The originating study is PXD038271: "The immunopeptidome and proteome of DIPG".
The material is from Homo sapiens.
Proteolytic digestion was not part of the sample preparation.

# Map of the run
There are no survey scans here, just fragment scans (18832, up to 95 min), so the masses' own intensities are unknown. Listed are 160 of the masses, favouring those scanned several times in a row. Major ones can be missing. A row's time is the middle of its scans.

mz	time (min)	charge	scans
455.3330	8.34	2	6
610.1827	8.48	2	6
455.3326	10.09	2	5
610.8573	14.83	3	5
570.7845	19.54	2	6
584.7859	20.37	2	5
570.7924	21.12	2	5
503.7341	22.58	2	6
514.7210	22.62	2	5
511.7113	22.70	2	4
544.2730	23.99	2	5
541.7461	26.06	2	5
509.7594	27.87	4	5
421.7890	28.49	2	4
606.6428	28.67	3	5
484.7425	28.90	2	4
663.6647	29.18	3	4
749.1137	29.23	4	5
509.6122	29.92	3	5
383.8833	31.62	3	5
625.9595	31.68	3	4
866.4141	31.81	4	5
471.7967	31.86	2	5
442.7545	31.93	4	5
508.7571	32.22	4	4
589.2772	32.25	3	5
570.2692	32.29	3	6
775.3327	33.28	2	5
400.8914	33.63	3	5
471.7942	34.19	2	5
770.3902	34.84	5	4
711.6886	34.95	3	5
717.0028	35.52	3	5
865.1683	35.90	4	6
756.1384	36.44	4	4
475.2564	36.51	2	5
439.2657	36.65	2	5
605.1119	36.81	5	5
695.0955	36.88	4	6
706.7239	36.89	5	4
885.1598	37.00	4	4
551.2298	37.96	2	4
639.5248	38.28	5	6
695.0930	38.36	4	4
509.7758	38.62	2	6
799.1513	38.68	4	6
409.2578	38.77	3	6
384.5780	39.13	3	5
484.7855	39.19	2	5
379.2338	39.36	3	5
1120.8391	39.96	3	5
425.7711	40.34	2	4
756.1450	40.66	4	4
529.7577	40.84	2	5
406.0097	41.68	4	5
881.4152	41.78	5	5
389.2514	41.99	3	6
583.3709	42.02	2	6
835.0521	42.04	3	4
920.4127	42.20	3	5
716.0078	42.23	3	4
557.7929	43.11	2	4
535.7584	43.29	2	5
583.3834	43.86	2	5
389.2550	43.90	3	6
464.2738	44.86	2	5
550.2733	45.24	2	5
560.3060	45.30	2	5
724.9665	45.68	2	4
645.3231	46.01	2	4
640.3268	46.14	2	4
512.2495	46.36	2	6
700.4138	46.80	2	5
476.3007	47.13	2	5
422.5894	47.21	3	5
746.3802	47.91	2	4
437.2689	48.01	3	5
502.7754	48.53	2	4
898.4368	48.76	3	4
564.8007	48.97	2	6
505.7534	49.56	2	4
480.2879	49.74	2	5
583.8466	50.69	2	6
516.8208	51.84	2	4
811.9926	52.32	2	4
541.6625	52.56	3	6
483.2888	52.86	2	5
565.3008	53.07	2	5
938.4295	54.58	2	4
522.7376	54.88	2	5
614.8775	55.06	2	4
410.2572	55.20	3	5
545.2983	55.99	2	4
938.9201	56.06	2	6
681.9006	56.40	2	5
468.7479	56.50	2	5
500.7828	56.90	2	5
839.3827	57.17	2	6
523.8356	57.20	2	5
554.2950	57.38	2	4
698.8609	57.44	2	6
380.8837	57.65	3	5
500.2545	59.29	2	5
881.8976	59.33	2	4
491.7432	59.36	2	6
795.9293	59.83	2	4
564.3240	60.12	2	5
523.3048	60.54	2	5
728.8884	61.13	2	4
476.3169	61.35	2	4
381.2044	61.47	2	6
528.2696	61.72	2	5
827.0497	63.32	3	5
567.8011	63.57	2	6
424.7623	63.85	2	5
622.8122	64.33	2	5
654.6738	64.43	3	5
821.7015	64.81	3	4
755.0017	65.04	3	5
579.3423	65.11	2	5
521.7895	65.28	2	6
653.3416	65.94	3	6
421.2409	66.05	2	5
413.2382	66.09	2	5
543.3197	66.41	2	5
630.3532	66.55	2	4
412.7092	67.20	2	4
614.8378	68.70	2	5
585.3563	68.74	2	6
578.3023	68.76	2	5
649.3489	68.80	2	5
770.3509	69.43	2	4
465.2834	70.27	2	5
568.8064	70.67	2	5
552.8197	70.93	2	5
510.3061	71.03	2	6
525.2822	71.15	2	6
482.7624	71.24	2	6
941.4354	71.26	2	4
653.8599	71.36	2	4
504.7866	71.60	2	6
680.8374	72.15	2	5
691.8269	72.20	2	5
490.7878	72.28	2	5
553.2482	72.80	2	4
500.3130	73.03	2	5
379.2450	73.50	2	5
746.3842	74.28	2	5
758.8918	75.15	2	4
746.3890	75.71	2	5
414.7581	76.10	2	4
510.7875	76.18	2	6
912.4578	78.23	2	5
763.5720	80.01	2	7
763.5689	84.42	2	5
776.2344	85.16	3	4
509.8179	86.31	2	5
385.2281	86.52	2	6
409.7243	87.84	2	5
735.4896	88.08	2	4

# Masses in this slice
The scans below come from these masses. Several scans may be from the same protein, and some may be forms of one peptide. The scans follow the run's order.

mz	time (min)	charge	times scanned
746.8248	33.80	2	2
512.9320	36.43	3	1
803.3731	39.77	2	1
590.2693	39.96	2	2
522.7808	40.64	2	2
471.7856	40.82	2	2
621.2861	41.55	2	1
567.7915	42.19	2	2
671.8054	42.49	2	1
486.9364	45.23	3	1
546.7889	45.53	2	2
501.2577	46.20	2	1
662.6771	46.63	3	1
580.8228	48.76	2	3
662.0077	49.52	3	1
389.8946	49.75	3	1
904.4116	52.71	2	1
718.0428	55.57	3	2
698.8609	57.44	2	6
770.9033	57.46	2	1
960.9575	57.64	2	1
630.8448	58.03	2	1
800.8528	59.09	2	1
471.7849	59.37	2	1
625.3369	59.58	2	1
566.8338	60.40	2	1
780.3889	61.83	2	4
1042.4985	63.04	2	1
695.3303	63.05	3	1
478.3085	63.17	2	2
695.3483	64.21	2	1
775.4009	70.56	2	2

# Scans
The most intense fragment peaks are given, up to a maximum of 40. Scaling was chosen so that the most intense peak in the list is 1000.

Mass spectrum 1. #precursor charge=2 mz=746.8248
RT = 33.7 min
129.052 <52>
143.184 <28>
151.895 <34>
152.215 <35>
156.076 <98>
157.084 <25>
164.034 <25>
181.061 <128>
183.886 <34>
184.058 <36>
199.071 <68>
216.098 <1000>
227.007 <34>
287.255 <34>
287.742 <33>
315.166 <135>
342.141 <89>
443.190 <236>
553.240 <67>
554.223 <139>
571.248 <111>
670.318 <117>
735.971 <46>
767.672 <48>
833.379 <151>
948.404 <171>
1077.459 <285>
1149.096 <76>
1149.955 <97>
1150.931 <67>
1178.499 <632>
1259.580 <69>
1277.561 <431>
Top hit: SQVTEDYVQTGEH (0.99)
From: Squalene synthase (FDFT1, P37268)
Interpreted peaks:
156.08	y1
342.14	y3
443.19	y4
571.25	y5
670.32	y6
833.38	y7
948.40	y8
1077.46	y9
1178.50	y10
1277.56	y11
216.10	b2
315.17	b3
553.24	y5-H2O
554.22	y5-NH3
199.07	b2-NH3

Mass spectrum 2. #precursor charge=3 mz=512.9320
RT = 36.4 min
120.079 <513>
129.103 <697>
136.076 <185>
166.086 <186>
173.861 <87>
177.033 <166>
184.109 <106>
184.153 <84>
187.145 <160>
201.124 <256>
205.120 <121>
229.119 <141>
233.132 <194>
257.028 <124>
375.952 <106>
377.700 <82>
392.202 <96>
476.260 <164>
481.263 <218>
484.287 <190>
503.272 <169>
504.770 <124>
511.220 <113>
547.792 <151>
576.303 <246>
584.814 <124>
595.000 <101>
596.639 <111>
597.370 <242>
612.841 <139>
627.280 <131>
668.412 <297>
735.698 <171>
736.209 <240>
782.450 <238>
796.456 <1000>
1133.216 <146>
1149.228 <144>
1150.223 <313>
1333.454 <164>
Top hit: IVRDIANQEKGM(ox)F (0.99)
From: Rho guanine nucleotide exchange factor 2 (ARHGEF2, Q92974)
Interpreted peaks:
166.09	y1
627.28	y5
484.29	b4
597.37	b5
668.41	b6
782.45	b7
612.84	b11 2+
120.08	F immonium

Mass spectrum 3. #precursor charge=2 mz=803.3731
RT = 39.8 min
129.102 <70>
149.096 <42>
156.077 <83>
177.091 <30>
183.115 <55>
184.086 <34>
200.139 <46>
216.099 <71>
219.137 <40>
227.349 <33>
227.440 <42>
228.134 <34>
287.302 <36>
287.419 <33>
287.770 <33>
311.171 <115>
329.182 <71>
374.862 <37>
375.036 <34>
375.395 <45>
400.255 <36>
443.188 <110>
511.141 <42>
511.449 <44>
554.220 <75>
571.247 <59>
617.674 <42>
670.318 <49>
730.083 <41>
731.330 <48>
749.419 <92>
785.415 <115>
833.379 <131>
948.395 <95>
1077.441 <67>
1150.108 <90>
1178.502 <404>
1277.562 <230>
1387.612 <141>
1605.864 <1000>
Compared with scan 1, this peptide measures about 113.10 Da heavier. Shared peaks include scan 1's y1, y4, y5, y6, y7, y9, y10 and y11.
Top hit: LSQVTEDYVQTGEH (0.99)
From: Squalene synthase (FDFT1, P37268)
Interpreted peaks:
156.08	y1
443.19	y4
571.25	y5
670.32	y6
833.38	y7
1077.44	y9
1178.50	y10
1277.56	y11
329.18	b3
554.22	y5-NH3
1387.61	y12-H2O
183.12	b2-H2O
311.17	b3-H2O
200.14	QV-CO internal
216.10	SQ internal
228.13	QV internal

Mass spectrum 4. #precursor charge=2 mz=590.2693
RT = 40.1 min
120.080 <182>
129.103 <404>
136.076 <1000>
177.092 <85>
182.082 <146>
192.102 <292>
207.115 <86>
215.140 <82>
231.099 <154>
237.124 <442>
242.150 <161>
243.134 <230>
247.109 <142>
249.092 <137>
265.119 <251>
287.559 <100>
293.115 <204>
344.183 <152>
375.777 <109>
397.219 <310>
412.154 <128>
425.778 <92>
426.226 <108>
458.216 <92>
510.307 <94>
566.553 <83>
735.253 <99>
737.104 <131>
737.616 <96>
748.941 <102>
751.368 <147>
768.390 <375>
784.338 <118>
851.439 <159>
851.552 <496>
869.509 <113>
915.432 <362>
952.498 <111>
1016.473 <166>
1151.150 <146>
Top hit: YTM(ox)EELHQL (0.99)
From: Nuclear receptor ROR-beta (RORB, Q92753)
Interpreted peaks:
397.22	y3
510.31	y4
768.39	y6
915.43	y7
458.22	y7 2+
1016.47	y8
265.12	b2
412.15	b3
242.15	y2-H2O
243.13	y2-NH3
751.37	y6-NH3
247.11	b2-H2O
237.12	a2
249.09	TM(ox) internal
136.08	Y immonium

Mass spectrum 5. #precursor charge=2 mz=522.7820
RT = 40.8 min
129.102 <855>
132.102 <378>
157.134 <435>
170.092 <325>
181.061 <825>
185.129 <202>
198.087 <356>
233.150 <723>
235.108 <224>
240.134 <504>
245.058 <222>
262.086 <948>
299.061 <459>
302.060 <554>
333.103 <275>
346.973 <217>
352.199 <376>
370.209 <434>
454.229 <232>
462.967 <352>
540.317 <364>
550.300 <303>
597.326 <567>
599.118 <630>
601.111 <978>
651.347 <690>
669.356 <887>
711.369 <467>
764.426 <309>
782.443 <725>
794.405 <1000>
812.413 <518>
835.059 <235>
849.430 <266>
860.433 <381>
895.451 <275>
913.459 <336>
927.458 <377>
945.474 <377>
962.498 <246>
Top hit: KEPEINTTL (0.99)
From: Calcium uptake protein 2, mitochondrial (MICU2, Q8IYU8)
Interpreted peaks:
132.10	y1
233.15	y2
597.33	b5
711.37	b6
812.41	b7
913.46	b8
240.13	b2-H2O
794.41	b7-H2O
895.45	b8-H2O
454.23	PEIN internal
Another precursor seems to contribute: NM(ox)LEAVHTI [z=2] - b2 262.09, y3 370.21, y5 540.32, y6 669.36, y7 782.44

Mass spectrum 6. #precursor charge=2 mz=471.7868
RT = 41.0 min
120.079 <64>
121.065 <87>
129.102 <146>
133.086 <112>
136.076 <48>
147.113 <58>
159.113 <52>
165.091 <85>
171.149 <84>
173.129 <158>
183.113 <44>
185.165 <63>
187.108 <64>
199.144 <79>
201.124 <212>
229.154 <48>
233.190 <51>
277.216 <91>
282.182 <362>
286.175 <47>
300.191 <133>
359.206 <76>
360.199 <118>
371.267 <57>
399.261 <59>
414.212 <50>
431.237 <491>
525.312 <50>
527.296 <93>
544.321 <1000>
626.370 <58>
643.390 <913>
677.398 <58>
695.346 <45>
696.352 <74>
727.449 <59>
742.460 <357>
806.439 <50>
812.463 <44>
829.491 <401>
Top hit: LSVVIAARN (0.99)
From: Peptidyl-prolyl cis-trans isomerase FKBP8 (FKBP8, Q14318)
Interpreted peaks:
360.20	y3
431.24	y4
544.32	y5
643.39	y6
742.46	y7
829.49	y8
201.12	b2
300.19	b3
399.26	b4
414.21	y4-NH3
527.30	y5-NH3
812.46	y8-NH3
183.11	b2-H2O
282.18	b3-H2O
173.13	a2
371.27	a4
159.11	SV-CO internal
171.15	VV-CO internal
187.11	SV internal
199.14	VV internal
286.18	SVV internal

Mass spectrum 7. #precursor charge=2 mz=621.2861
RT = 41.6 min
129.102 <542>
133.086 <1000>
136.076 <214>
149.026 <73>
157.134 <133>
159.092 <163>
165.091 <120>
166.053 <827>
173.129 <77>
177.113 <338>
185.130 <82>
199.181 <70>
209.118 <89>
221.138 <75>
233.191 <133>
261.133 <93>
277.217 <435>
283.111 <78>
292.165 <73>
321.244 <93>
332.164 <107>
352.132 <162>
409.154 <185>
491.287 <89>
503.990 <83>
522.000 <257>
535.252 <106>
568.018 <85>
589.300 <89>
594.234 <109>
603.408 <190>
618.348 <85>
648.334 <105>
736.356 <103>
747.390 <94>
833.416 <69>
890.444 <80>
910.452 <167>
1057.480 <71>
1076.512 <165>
Top hit: YKENLGQGWM(ox) (0.99)
From: Epoxide hydrolase 1 (EPHX1, P07099)
Interpreted peaks:
166.05	y1
352.13	y2
409.15	y3
594.23	y5
292.17	b2
535.25	b4
648.33	b5
833.42	b7
890.44	b8
1076.51	b9
136.08	Y immonium
159.09	W immonium

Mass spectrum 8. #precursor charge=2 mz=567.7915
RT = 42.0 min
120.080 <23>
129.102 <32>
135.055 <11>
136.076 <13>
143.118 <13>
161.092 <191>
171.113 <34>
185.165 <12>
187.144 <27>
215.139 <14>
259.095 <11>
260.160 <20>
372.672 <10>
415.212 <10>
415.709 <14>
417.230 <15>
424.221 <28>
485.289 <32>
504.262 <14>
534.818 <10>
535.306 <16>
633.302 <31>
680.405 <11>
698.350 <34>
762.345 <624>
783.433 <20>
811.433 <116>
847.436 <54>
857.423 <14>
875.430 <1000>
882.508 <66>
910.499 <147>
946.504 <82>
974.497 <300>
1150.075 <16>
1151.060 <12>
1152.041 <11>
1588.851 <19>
Top hit: RM(ox)ISEELVAA (0.99)
From: Leucine-rich repeat and WD repeat-containing protein 1 (LRWD1, Q9UFC0)
Interpreted peaks:
161.09	y2
260.16	y3
417.23	b3
504.26	b4
633.30	b5
762.35	b6
875.43	b7
974.50	b8
698.35	b6-CH4SO
372.67	b6-H2O 2+
811.43	b7-CH4SO
857.42	b7-H2O
910.50	b8-CH4SO
847.44	a7
946.50	a8
143.12	VA-CO internal
171.11	VA internal
259.10	EE internal

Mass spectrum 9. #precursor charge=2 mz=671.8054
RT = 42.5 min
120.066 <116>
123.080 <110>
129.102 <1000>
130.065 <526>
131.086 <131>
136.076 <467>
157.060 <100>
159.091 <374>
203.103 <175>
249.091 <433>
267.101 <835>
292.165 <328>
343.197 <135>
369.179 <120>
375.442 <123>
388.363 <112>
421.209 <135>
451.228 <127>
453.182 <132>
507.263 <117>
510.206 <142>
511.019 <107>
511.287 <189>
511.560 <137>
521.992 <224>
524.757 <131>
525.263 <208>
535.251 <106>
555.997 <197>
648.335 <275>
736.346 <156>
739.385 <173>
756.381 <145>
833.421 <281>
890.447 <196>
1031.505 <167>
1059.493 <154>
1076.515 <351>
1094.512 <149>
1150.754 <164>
Against scan 7, this peptide measures about 101.04 Da heavier. The peaks in common include scan 7's b2, b4, b5, b7, b8 and b9. Moved by the same mass: that scan's y2 to 453.18 (y3 here), y3 to 510.21 (y4 here).
Top hit: YKENLGQGWM(ox)T (0.99)
From: Epoxide hydrolase 1 (EPHX1, P07099)
Interpreted peaks:
120.07	y1
267.10	y2
453.18	y3
510.21	y4
292.17	b2
421.21	b3
535.25	b4
648.34	b5
833.42	b7
890.45	b8
1076.52	b9
203.10	y2-CH4SO
249.09	y2-H2O
1059.49	b9-NH3
136.08	Y immonium
159.09	W immonium

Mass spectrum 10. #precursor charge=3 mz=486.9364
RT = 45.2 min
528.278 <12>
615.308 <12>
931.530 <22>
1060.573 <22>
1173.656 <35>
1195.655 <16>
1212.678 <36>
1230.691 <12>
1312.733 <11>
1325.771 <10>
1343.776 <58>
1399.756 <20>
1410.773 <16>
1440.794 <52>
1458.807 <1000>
Top hit: (ac)-SRIESLTRARID (0.90)
From: Rho guanine nucleotide exchange factor 2 (ARHGEF2, Q92974)
Interpreted peaks:
931.53	y8
1060.57	y9
1173.66	y10
528.28	b4
615.31	b5
1212.68	b10
1325.77	b11
1312.73	y11-NH3
1195.66	b10-NH3
1458.81	precursor

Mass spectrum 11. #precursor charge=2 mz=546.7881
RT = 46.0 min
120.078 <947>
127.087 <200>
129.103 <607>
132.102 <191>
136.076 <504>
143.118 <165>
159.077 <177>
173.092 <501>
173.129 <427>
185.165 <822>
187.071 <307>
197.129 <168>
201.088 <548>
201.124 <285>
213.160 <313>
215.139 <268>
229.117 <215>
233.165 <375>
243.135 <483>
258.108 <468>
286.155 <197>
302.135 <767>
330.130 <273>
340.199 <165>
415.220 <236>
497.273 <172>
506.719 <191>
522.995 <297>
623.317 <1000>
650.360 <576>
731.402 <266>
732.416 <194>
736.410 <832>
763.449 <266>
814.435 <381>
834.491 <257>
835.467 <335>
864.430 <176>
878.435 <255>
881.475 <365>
Top hit: GEAVIYGDRL (0.95)
From: Lysosomal cholesterol signaling protein (GPR155, Q7Z3F1)
Interpreted peaks:
132.10	y1
623.32	y5
835.47	y7
187.07	b2
258.11	b3
159.08	a2
136.08	Y immonium
Another precursor seems to contribute: AEELGGPVHAL [z=2] - b2 201.09, b3 330.13, y3 340.20, y7 650.36, y8 763.45

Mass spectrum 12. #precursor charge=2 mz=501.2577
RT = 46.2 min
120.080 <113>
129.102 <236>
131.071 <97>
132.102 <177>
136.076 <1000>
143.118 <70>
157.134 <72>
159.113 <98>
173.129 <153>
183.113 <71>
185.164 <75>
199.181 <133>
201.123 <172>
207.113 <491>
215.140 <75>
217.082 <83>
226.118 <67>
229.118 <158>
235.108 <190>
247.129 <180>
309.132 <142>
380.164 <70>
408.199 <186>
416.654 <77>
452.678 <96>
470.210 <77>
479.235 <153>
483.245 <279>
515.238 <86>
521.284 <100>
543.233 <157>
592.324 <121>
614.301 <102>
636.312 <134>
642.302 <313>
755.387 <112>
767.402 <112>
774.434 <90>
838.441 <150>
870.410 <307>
Top hit: YANGHVIDL (0.99)
From: Nuclear receptor ROR-beta (RORB, Q92753)
Interpreted peaks:
132.10	y1
247.13	y2
767.40	y7
838.44	y8
235.11	b2
543.23	b5
642.30	b6
755.39	b7
870.41	b8
229.12	y2-H2O
207.11	a2
515.24	a5
614.30	a6
309.13	NGH internal
408.20	NGHV internal
136.08	Y immonium

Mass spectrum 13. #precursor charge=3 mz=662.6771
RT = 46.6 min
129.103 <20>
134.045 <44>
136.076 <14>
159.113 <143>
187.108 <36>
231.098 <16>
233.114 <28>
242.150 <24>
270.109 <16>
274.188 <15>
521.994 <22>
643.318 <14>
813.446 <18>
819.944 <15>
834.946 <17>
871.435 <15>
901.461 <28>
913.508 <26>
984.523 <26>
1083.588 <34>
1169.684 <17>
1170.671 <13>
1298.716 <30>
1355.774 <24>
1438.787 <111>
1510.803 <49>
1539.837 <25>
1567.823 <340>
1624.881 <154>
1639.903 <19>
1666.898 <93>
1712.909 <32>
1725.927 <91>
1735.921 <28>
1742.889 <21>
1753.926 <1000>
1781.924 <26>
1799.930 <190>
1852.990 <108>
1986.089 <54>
Top hit: SVGPDFGKKRLGLPGDEVD (0.90)
From: DNA-dependent protein kinase catalytic subunit (PRKDC, P78527)
Interpreted peaks:
134.05	y1
233.11	y2
1799.93	y17
187.11	b2
1355.77	b13
1624.88	b16
1753.93	b17
1852.99	b18
1781.92	y17-H2O
1735.92	b17-H2O
159.11	a2
1725.93	a17
270.11	GPD internal

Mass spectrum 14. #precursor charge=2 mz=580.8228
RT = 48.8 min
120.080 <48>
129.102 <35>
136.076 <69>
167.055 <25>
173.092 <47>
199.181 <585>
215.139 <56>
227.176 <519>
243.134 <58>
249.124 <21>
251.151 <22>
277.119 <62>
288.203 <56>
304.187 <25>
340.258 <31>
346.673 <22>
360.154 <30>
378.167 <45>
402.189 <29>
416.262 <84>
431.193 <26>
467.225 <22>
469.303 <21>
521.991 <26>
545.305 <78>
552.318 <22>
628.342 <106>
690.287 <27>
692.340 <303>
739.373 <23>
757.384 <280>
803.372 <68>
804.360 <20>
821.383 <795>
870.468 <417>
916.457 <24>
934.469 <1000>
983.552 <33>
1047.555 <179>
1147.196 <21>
Top hit: LLIEM(ox)EQRL (0.99)
From: Creatine kinase B-type (CKB, P12277)
Interpreted peaks:
288.20	y2
416.26	y3
545.31	y4
692.34	y5
346.67	y5 2+
821.38	y6
934.47	y7
1047.56	y8
227.18	b2
340.26	b3
469.30	b4
628.34	y5-CH4SO
757.38	y6-CH4SO
803.37	y6-H2O
804.36	y6-NH3
402.19	y6-H2O 2+
870.47	y7-CH4SO
916.46	y7-H2O
983.55	y8-CH4SO
199.18	a2
215.14	IE-CO internal
243.13	IE internal

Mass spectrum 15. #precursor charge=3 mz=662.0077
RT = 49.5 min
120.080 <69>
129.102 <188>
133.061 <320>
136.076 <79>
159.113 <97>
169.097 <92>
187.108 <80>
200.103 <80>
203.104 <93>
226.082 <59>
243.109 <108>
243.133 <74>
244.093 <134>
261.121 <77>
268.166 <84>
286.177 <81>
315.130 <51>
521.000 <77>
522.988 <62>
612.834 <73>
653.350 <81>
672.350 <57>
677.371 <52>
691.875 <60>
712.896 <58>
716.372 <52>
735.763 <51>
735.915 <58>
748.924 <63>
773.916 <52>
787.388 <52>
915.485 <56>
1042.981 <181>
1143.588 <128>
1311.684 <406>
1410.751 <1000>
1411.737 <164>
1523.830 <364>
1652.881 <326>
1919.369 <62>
Top hit: SVKEDLDKVEPAVIEAQN (0.99)
From: Cytoplasmic dynein 1 heavy chain 1 (DYNC1H1, Q14204)
Interpreted peaks:
133.06	y1
261.12	y2
187.11	b2
672.35	b6
787.39	b7
915.49	b8
1143.59	b10
1311.68	b12
1410.75	b13
1523.83	b14
1652.88	b15
243.11	y2-H2O
244.09	y2-NH3
315.13	y3-NH3
169.10	b2-H2O
159.11	a2
200.10	AQ internal
243.13	IE internal
268.17	PAV internal

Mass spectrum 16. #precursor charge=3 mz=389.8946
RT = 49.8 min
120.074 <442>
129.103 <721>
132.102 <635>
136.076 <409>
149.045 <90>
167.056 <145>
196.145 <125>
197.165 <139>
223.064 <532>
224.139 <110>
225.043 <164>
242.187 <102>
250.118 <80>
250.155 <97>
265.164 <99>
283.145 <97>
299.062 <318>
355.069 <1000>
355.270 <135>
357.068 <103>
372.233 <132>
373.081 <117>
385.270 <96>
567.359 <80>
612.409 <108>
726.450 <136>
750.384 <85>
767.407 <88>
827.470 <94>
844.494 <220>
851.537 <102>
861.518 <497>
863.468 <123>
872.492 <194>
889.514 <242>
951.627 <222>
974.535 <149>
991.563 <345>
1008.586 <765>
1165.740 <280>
Top hit: KLIEKNYFL (0.99)
From: ATP-dependent RNA helicase DDX18 (DDX18, Q9NVP1)
Interpreted peaks:
132.10	y1
242.19	b2
355.27	b3
612.41	b5
726.45	b6
889.51	b7
872.49	b7-NH3
861.52	a7
136.08	Y immonium

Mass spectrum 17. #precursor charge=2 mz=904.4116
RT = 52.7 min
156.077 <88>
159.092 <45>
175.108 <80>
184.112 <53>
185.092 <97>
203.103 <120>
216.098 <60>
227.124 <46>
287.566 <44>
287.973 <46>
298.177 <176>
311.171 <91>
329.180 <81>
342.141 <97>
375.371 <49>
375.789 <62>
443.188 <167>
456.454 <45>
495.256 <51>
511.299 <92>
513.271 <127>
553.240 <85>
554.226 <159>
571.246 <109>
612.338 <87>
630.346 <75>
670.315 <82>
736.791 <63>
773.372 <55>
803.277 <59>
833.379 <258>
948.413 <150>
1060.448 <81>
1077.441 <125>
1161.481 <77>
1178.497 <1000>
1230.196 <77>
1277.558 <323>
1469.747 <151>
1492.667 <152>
Compared with scan 3, this peptide measures about 202.08 Da heavier. Shared peaks include scan 3's y1, y4, y5, y6, y7, y9, y10 and y11.
Top hit: TTLSQVTEDYVQTGEH (0.99)
From: Squalene synthase (FDFT1, P37268)
Interpreted peaks:
156.08	y1
342.14	y3
443.19	y4
571.25	y5
670.32	y6
833.38	y7
948.41	y8
1077.44	y9
1178.50	y10
1277.56	y11
1492.67	y13
203.10	b2
630.35	b6
553.24	y5-H2O
554.23	y5-NH3
185.09	b2-H2O
298.18	b3-H2O
513.27	b5-H2O
612.34	b6-H2O
175.11	a2
216.10	SQ internal
311.17	LSQ-H2O internal
329.18	LSQ internal

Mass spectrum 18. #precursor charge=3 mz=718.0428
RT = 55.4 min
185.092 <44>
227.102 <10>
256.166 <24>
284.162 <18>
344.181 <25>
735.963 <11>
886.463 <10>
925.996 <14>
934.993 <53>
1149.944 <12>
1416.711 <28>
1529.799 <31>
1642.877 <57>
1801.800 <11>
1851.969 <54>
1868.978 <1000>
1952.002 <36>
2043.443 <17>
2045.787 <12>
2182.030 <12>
Top hit: (ac)-AAVPELLQQQEEDRSKLR (0.90)
From: Sorting nexin-5 (SNX5, Q9Y5X3)
Interpreted peaks:
1416.71	y11
1529.80	y12
1642.88	y13
886.46	y14 2+
1868.98	y15
934.99	y15 2+
185.09	b2
284.16	b3
1851.97	y15-NH3
926.00	y15-H2O 2+
256.17	a3
227.10	PE internal

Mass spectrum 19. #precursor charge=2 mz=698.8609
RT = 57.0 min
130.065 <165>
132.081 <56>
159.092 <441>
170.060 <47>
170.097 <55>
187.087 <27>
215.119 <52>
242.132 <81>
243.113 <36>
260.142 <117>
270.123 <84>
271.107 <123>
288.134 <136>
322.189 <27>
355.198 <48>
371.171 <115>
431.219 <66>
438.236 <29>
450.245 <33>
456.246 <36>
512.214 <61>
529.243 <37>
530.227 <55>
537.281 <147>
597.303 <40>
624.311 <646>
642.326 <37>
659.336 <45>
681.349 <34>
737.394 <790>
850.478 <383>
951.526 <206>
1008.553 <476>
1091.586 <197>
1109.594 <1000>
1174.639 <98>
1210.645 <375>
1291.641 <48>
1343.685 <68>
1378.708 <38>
Top hit: WTTGTIISSQRF (0.99)
From: Epoxide hydrolase 1 (EPHX1, P07099)
Interpreted peaks:
322.19	y2
450.25	y3
537.28	y4
624.31	y5
737.39	y6
850.48	y7
951.53	y8
1008.55	y9
1109.59	y10
1210.65	y11
288.13	b2
1091.59	y10-H2O
270.12	b2-H2O
371.17	b3-H2O
529.24	b5-H2O
642.33	b6-H2O
260.14	a2
159.09	W immonium

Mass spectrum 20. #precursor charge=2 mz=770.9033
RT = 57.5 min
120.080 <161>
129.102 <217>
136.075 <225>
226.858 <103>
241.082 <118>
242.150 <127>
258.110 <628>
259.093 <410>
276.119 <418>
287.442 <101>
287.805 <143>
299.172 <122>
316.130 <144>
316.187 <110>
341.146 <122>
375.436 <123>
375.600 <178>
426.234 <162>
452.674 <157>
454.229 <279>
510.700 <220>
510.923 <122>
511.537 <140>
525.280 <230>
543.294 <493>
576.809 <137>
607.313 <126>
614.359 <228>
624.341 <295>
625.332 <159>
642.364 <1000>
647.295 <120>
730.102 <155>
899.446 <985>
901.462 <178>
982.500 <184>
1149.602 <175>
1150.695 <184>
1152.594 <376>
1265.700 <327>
Top hit: WEKVVPENLGLQE (0.99)
From: Signal recognition particle subunit SRP72 (SRP72, O76094)
Interpreted peaks:
276.12	y2
899.45	y8
316.13	b2
543.29	b4
642.36	b5
982.50	b8
1152.59	b10
576.81	b10 2+
1265.70	b11
258.11	y2-H2O
259.09	y2-NH3
525.28	b4-H2O
625.33	b5-NH3
242.15	LQ internal
299.17	GLQ internal
341.15	PEN internal
454.23	PENL internal
624.34	PENLGL internal

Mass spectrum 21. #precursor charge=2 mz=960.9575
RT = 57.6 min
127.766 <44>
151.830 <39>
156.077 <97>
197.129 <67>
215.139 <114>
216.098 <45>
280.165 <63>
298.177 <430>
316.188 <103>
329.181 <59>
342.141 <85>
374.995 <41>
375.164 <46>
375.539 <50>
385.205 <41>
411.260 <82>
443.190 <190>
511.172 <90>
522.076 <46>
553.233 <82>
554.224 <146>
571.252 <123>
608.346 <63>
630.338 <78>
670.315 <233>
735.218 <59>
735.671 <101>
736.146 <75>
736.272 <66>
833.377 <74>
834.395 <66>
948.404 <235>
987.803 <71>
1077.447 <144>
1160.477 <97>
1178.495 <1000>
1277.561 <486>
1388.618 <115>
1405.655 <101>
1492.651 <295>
Relative to scan 17, this peptide measures about 113.09 Da heavier. Shared peaks include that scan's y5, y6, y7, y8, y9, y10, y11 and y13. Shifted by that mass: scan 17's b2 to 316.19 (b3 here).
Top hit: LTTLSQVTEDYVQTGEH (0.99)
From: Squalene synthase (FDFT1, P37268)
Interpreted peaks:
156.08	y1
342.14	y3
443.19	y4
571.25	y5
670.32	y6
833.38	y7
948.40	y8
1077.45	y9
1178.50	y10
1277.56	y11
1492.65	y13
215.14	b2
316.19	b3
553.23	y5-H2O
554.22	y5-NH3
1160.48	y10-H2O
197.13	b2-H2O
298.18	b3-H2O
411.26	b4-H2O
216.10	SQ internal
329.18	LSQ internal

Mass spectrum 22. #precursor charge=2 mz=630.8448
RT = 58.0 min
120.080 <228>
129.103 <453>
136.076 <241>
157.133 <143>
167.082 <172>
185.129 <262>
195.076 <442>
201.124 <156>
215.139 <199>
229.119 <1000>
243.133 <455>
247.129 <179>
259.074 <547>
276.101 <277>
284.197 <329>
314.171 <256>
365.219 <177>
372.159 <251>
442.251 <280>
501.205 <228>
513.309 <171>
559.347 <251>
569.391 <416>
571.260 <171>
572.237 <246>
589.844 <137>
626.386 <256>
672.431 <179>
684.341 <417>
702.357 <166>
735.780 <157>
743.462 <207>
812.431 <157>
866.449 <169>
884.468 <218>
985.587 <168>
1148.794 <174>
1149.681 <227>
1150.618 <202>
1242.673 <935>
Top hit: QM(ox)LEAIKALEV (0.99)
From: Zinc finger protein 131 (ZNF131, P52739)
Interpreted peaks:
247.13	y2
559.35	y5
672.43	y6
743.46	y7
985.59	y9
276.10	b2
702.36	b6
229.12	y2-H2O
259.07	b2-NH3
372.16	b3-NH3
501.21	b4-NH3
571.26	b5-H2O
572.24	b5-NH3
684.34	b6-H2O
812.43	b7-H2O
884.47	b8-NH3
157.13	AI-CO internal
185.13	AI internal
215.14	LE-CO internal
243.13	LE internal
314.17	LEA internal

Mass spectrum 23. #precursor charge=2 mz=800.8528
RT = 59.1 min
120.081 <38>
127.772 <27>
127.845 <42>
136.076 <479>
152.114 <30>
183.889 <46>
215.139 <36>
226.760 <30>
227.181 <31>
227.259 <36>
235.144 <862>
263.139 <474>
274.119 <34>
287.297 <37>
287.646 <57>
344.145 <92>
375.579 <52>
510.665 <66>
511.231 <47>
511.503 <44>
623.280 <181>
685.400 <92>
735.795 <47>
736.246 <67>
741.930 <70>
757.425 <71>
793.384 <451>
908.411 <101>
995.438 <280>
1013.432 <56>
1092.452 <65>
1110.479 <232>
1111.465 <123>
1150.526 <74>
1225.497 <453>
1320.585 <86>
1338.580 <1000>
Top hit: YVLDDSDGLGREFD (0.99)
From: Galactocerebrosidase (GALC, P54803)
Interpreted peaks:
623.28	y5
793.38	y7
908.41	y8
995.44	y9
1110.48	y10
1225.50	y11
1338.58	y12
263.14	b2
1092.45	y10-H2O
235.14	a2
344.15	LDD internal
120.08	F immonium
136.08	Y immonium

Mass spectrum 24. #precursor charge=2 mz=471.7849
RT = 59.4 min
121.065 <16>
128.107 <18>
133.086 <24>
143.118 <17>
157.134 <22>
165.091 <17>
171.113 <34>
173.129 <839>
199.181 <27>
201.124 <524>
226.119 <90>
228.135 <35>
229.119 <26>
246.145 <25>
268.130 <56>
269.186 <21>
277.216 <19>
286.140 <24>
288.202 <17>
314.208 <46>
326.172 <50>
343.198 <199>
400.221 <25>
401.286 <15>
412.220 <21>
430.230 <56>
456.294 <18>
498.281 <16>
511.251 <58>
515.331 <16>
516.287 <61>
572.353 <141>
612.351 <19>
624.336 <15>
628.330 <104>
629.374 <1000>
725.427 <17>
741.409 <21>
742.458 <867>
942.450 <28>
Top hit: SLLGGNIRL (0.99)
From: Fatty acid CoA ligase Acsl3 (ACSL3, O95573)
Interpreted peaks:
288.20	y2
401.29	y3
515.33	y4
572.35	y5
629.37	y6
742.46	y7
201.12	b2
314.21	b3
612.35	y6-NH3
725.43	y7-NH3
173.13	a2
143.12	LG-CO internal
171.11	LG internal
228.14	NI internal

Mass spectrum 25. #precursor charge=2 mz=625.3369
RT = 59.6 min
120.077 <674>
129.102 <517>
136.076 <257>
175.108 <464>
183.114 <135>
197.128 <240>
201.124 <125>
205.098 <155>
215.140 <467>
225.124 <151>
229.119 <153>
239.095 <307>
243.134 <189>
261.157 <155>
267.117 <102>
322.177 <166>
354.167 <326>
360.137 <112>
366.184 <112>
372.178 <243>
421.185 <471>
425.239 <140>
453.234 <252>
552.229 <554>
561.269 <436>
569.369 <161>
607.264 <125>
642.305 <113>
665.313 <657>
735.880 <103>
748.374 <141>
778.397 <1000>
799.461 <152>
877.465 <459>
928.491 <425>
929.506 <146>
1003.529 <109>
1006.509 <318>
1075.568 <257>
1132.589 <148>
Top hit: KVLEVTEEFGV (0.99)
From: Importin-9 (IPO9, Q96P70)
Interpreted peaks:
175.11	y2
322.18	y3
569.37	b5
799.46	b7
928.49	b8
1075.57	b9
1132.59	b10

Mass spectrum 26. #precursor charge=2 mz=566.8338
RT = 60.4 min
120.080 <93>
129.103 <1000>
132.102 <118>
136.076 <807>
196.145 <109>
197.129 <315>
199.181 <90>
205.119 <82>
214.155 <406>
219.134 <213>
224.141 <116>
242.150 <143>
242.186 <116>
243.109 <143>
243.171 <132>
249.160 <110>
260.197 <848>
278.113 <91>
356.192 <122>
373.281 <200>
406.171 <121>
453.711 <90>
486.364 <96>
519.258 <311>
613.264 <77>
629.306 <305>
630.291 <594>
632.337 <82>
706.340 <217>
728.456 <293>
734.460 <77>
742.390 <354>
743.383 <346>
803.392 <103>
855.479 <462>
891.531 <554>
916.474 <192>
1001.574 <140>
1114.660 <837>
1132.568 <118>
Top hit: QLYNQIIKL (0.99)
From: Signal recognition particle subunit SRP72 (SRP72, O76094)
Interpreted peaks:
132.10	y1
260.20	y2
373.28	y3
486.36	y4
891.53	y7
242.15	b2
519.26	b4
1001.57	b8
242.19	y2-H2O
243.17	y2-NH3
224.14	b2-H2O
629.31	b5-H2O
630.29	b5-NH3
742.39	b6-H2O
855.48	b7-H2O
214.16	a2
243.11	NQ internal
278.11	YN internal
356.19	NQI internal
406.17	YNQ internal
136.08	Y immonium

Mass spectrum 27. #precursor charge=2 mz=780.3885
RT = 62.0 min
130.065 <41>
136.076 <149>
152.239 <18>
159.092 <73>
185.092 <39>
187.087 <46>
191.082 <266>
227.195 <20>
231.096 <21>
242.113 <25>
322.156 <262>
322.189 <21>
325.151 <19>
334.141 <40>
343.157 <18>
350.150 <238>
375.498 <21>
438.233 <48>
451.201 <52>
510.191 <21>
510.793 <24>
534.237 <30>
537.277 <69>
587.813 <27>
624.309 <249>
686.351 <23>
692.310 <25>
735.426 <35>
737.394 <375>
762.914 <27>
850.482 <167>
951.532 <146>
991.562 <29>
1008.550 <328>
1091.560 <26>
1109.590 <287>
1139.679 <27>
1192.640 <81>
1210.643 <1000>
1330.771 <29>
Against scan 19, the neutral mass is about 163.06 Da heavier. Shared peaks include scan 19's y4, y5, y6, y7, y8, y9, y10 and y11. Shifted by that mass: scan 19's b2 to 451.20 (b3 here).
Top hit: YWTTGTIISSQRF (0.99)
From: Epoxide hydrolase 1 (EPHX1, P07099)
Interpreted peaks:
322.19	y2
537.28	y4
624.31	y5
737.39	y6
850.48	y7
951.53	y8
1008.55	y9
1109.59	y10
1210.64	y11
350.15	b2
451.20	b3
1192.64	y11-H2O
534.24	b4-H2O
692.31	b6-H2O
322.16	a2
136.08	Y immonium
159.09	W immonium

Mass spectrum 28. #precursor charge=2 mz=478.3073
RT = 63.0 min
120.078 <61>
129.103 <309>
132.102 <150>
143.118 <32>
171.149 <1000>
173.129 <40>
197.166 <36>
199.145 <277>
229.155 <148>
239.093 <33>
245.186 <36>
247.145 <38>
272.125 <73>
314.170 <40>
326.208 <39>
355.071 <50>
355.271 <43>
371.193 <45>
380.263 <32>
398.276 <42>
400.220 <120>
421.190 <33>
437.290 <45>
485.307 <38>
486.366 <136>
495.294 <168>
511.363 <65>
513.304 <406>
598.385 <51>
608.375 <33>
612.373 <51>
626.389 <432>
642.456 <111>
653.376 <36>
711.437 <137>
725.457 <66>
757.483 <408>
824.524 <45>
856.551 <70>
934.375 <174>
Top hit: VVDGVKLLI (0.99)
From: Creatine kinase B-type (CKB, P12277)
Interpreted peaks:
132.10	y1
245.19	y2
486.37	y4
642.46	y6
757.48	y7
856.55	y8
199.15	b2
314.17	b3
371.19	b4
711.44	b7
824.52	b8
171.15	a2
272.13	VDG internal
355.27	KLL internal
398.28	GVKL internal
400.22	DGVK internal

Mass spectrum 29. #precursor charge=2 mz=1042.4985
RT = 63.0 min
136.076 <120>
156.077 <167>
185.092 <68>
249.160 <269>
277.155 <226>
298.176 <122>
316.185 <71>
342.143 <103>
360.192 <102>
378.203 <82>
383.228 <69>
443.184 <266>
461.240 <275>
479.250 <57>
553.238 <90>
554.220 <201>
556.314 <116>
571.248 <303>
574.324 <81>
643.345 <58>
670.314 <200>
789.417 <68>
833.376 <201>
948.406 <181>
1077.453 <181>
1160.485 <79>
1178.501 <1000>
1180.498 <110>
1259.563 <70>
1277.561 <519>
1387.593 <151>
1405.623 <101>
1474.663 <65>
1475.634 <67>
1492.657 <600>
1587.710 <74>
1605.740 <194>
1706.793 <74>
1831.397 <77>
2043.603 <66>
Relative to scan 21, this peptide measures about 163.08 Da heavier. Shared peaks include that scan's y5, y6, y7, y8, y9, y10, y11 and y13.
Top hit: YLTTLSQVTEDYVQTGEH (0.99)
From: Squalene synthase (FDFT1, P37268)
Interpreted peaks:
156.08	y1
342.14	y3
443.18	y4
571.25	y5
670.31	y6
833.38	y7
948.41	y8
1077.45	y9
1178.50	y10
1277.56	y11
1405.62	y12
1492.66	y13
1605.74	y14
1706.79	y15
277.16	b2
378.20	b3
479.25	b4
553.24	y5-H2O
554.22	y5-NH3
1160.49	y10-H2O
1259.56	y11-H2O
1387.59	y12-H2O
1474.66	y13-H2O
1475.63	y13-NH3
1587.71	y14-H2O
360.19	b3-H2O
461.24	b4-H2O
574.32	b5-H2O
789.42	b7-H2O
249.16	a2
298.18	LTT-H2O internal
316.19	LTT internal
136.08	Y immonium

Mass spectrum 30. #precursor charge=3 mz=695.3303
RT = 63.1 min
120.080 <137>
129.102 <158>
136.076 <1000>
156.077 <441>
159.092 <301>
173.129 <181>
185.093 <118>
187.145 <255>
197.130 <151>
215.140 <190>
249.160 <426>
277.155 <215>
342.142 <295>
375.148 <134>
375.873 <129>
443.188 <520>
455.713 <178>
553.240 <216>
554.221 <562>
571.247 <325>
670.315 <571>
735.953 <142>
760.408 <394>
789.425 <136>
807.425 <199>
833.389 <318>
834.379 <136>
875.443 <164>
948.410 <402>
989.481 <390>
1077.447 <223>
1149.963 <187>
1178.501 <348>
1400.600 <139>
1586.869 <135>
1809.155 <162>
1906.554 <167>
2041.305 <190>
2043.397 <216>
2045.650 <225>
The same neutral mass as scan 29, at another charge and at about the same time. Shared peaks include scan 29's y3, y4, y5, y6, y7, y8, y9 and y10.
Top hit: YLTTLSQVTEDYVQTGEH (0.99)
From: Squalene synthase (FDFT1, P37268)
Interpreted peaks:
156.08	y1
342.14	y3
443.19	y4
571.25	y5
670.32	y6
833.39	y7
948.41	y8
1077.45	y9
1178.50	y10
277.16	b2
807.43	b7
553.24	y5-H2O
554.22	y5-NH3
789.43	b7-H2O
249.16	a2
187.15	LT-CO internal
197.13	LT-H2O internal
215.14	LT internal
136.08	Y immonium

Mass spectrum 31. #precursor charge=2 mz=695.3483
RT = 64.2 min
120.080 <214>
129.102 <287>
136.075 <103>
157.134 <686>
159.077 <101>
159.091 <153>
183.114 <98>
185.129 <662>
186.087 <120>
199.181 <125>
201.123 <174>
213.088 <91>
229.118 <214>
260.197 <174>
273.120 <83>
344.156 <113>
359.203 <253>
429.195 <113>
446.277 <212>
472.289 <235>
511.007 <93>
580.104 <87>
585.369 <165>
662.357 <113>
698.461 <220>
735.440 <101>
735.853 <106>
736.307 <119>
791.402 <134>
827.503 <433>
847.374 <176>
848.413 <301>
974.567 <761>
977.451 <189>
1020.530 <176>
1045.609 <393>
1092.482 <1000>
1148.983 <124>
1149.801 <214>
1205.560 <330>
Top hit: ALIDEGETDWKL (0.99)
From: Inorganic pyrophosphatase 2, mitochondrial (PPA2, Q9H2U2)
Interpreted peaks:
260.20	y2
446.28	y3
662.36	y5
791.40	y6
848.41	y7
977.45	y8
1092.48	y9
1205.56	y10
185.13	b2
157.13	a2
201.12	ID-CO internal
229.12	ID internal
159.09	W immonium
Another precursor seems to contribute: ASGQAFELILSPR [z=2] - b2 159.08, b4 344.16, y3 359.20, y4 472.29, y5 585.37, y7 827.50, y8 974.57, y9 1045.61

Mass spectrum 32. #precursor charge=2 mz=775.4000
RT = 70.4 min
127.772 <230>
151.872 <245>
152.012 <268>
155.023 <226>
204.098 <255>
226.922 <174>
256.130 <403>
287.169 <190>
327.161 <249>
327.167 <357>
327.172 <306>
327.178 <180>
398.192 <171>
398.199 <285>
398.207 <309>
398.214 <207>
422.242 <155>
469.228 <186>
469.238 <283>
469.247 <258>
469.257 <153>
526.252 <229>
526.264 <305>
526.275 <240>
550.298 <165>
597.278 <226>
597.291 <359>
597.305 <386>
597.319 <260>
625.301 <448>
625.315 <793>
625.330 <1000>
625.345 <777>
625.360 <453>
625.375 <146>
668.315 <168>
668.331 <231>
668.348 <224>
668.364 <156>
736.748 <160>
Top hit: (ac)-AAAAAAGAASGLPGPVAQG (0.99)
From: Importin-9 (IPO9, Q96P70)
Interpreted peaks:
204.10	y2
625.33	y7
256.13	b3
327.17	b4
398.21	b5
469.24	b6
526.26	b7
597.31	b8
668.33	b9
422.24	PGPVA internal
550.30	PGPVAQ internal

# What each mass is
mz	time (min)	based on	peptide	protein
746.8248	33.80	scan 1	SQVTEDYVQTGEH	FDFT1
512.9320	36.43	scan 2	IVRDIANQEKGM(ox)F	ARHGEF2
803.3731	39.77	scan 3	LSQVTEDYVQTGEH	FDFT1
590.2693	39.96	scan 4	YTM(ox)EELHQL	RORB
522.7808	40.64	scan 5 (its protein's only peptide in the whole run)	KEPEINTTL	MICU2 (rests on one peptide)
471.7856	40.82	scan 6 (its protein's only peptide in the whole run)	LSVVIAARN	FKBP8 (rests on one peptide)
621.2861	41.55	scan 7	YKENLGQGWM(ox)	EPHX1
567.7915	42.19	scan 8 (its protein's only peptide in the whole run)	RM(ox)ISEELVAA	LRWD1 (rests on one peptide)
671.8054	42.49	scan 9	YKENLGQGWM(ox)T	EPHX1
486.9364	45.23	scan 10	(ac)-SRIESLTRARID	ARHGEF2
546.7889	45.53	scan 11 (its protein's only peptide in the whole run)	GEAVIYGDRL	GPR155 (rests on one peptide)
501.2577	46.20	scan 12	YANGHVIDL	RORB
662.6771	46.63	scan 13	SVGPDFGKKRLGLPGDEVD	PRKDC
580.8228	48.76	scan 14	LLIEM(ox)EQRL	CKB
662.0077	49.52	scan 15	SVKEDLDKVEPAVIEAQN	DYNC1H1
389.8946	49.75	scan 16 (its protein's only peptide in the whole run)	KLIEKNYFL	DDX18 (rests on one peptide)
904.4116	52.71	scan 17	TTLSQVTEDYVQTGEH	FDFT1
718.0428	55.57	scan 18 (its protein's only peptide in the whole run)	(ac)-AAVPELLQQQEEDRSKLR	SNX5 (rests on one peptide)
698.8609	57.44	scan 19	WTTGTIISSQRF	EPHX1
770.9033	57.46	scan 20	WEKVVPENLGLQE	SRP72
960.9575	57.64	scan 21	LTTLSQVTEDYVQTGEH	FDFT1
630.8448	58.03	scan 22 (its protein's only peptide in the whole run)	QM(ox)LEAIKALEV	ZNF131 (rests on one peptide)
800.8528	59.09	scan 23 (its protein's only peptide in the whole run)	YVLDDSDGLGREFD	GALC (rests on one peptide)
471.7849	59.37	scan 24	SLLGGNIRL	ACSL3
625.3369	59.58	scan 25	KVLEVTEEFGV	IPO9
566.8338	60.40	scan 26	QLYNQIIKL	SRP72
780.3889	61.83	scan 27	YWTTGTIISSQRF	EPHX1
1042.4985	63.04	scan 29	YLTTLSQVTEDYVQTGEH	FDFT1
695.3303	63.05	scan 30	YLTTLSQVTEDYVQTGEH	FDFT1
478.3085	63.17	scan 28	VVDGVKLLI	CKB
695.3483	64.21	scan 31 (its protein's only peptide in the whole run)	ALIDEGETDWKL	PPA2 (rests on one peptide)
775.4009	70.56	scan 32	(ac)-AAAAAAGAASGLPGPVAQG	IPO9

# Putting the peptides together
- Scans 1, 3, 17, 21, 29 and 30: 5 peptides of Squalene synthase (FDFT1, P37268). These scans cover residues 400-417 of its 417 residues.
- Scans 2 and 10: 2 peptides of Rho guanine nucleotide exchange factor 2 (ARHGEF2, Q92974). These scans cover residues 2-13 and 527-539 of its 986 residues.
- Scans 4 and 12: 2 peptides of Nuclear receptor ROR-beta (RORB, Q92753). These scans cover residues 152-160 and 240-248 of its 470 residues.
- Scans 7, 9, 19 and 27: 4 peptides of Epoxide hydrolase 1 (EPHX1, P07099). These scans cover residues 361-384 of its 455 residues.
- Scans 14 and 28: 2 peptides of Creatine kinase B-type (CKB, P12277). These scans cover residues 353-367 of its 381 residues.
- Scans 20 and 26: 2 peptides of Signal recognition particle subunit SRP72 (SRP72, O76094). These scans cover residues 161-173 and 247-255 of its 671 residues.
- Scans 25 and 32: 2 peptides of Importin-9 (IPO9, Q96P70). These scans cover residues 2-20 and 48-58 of its 1041 residues.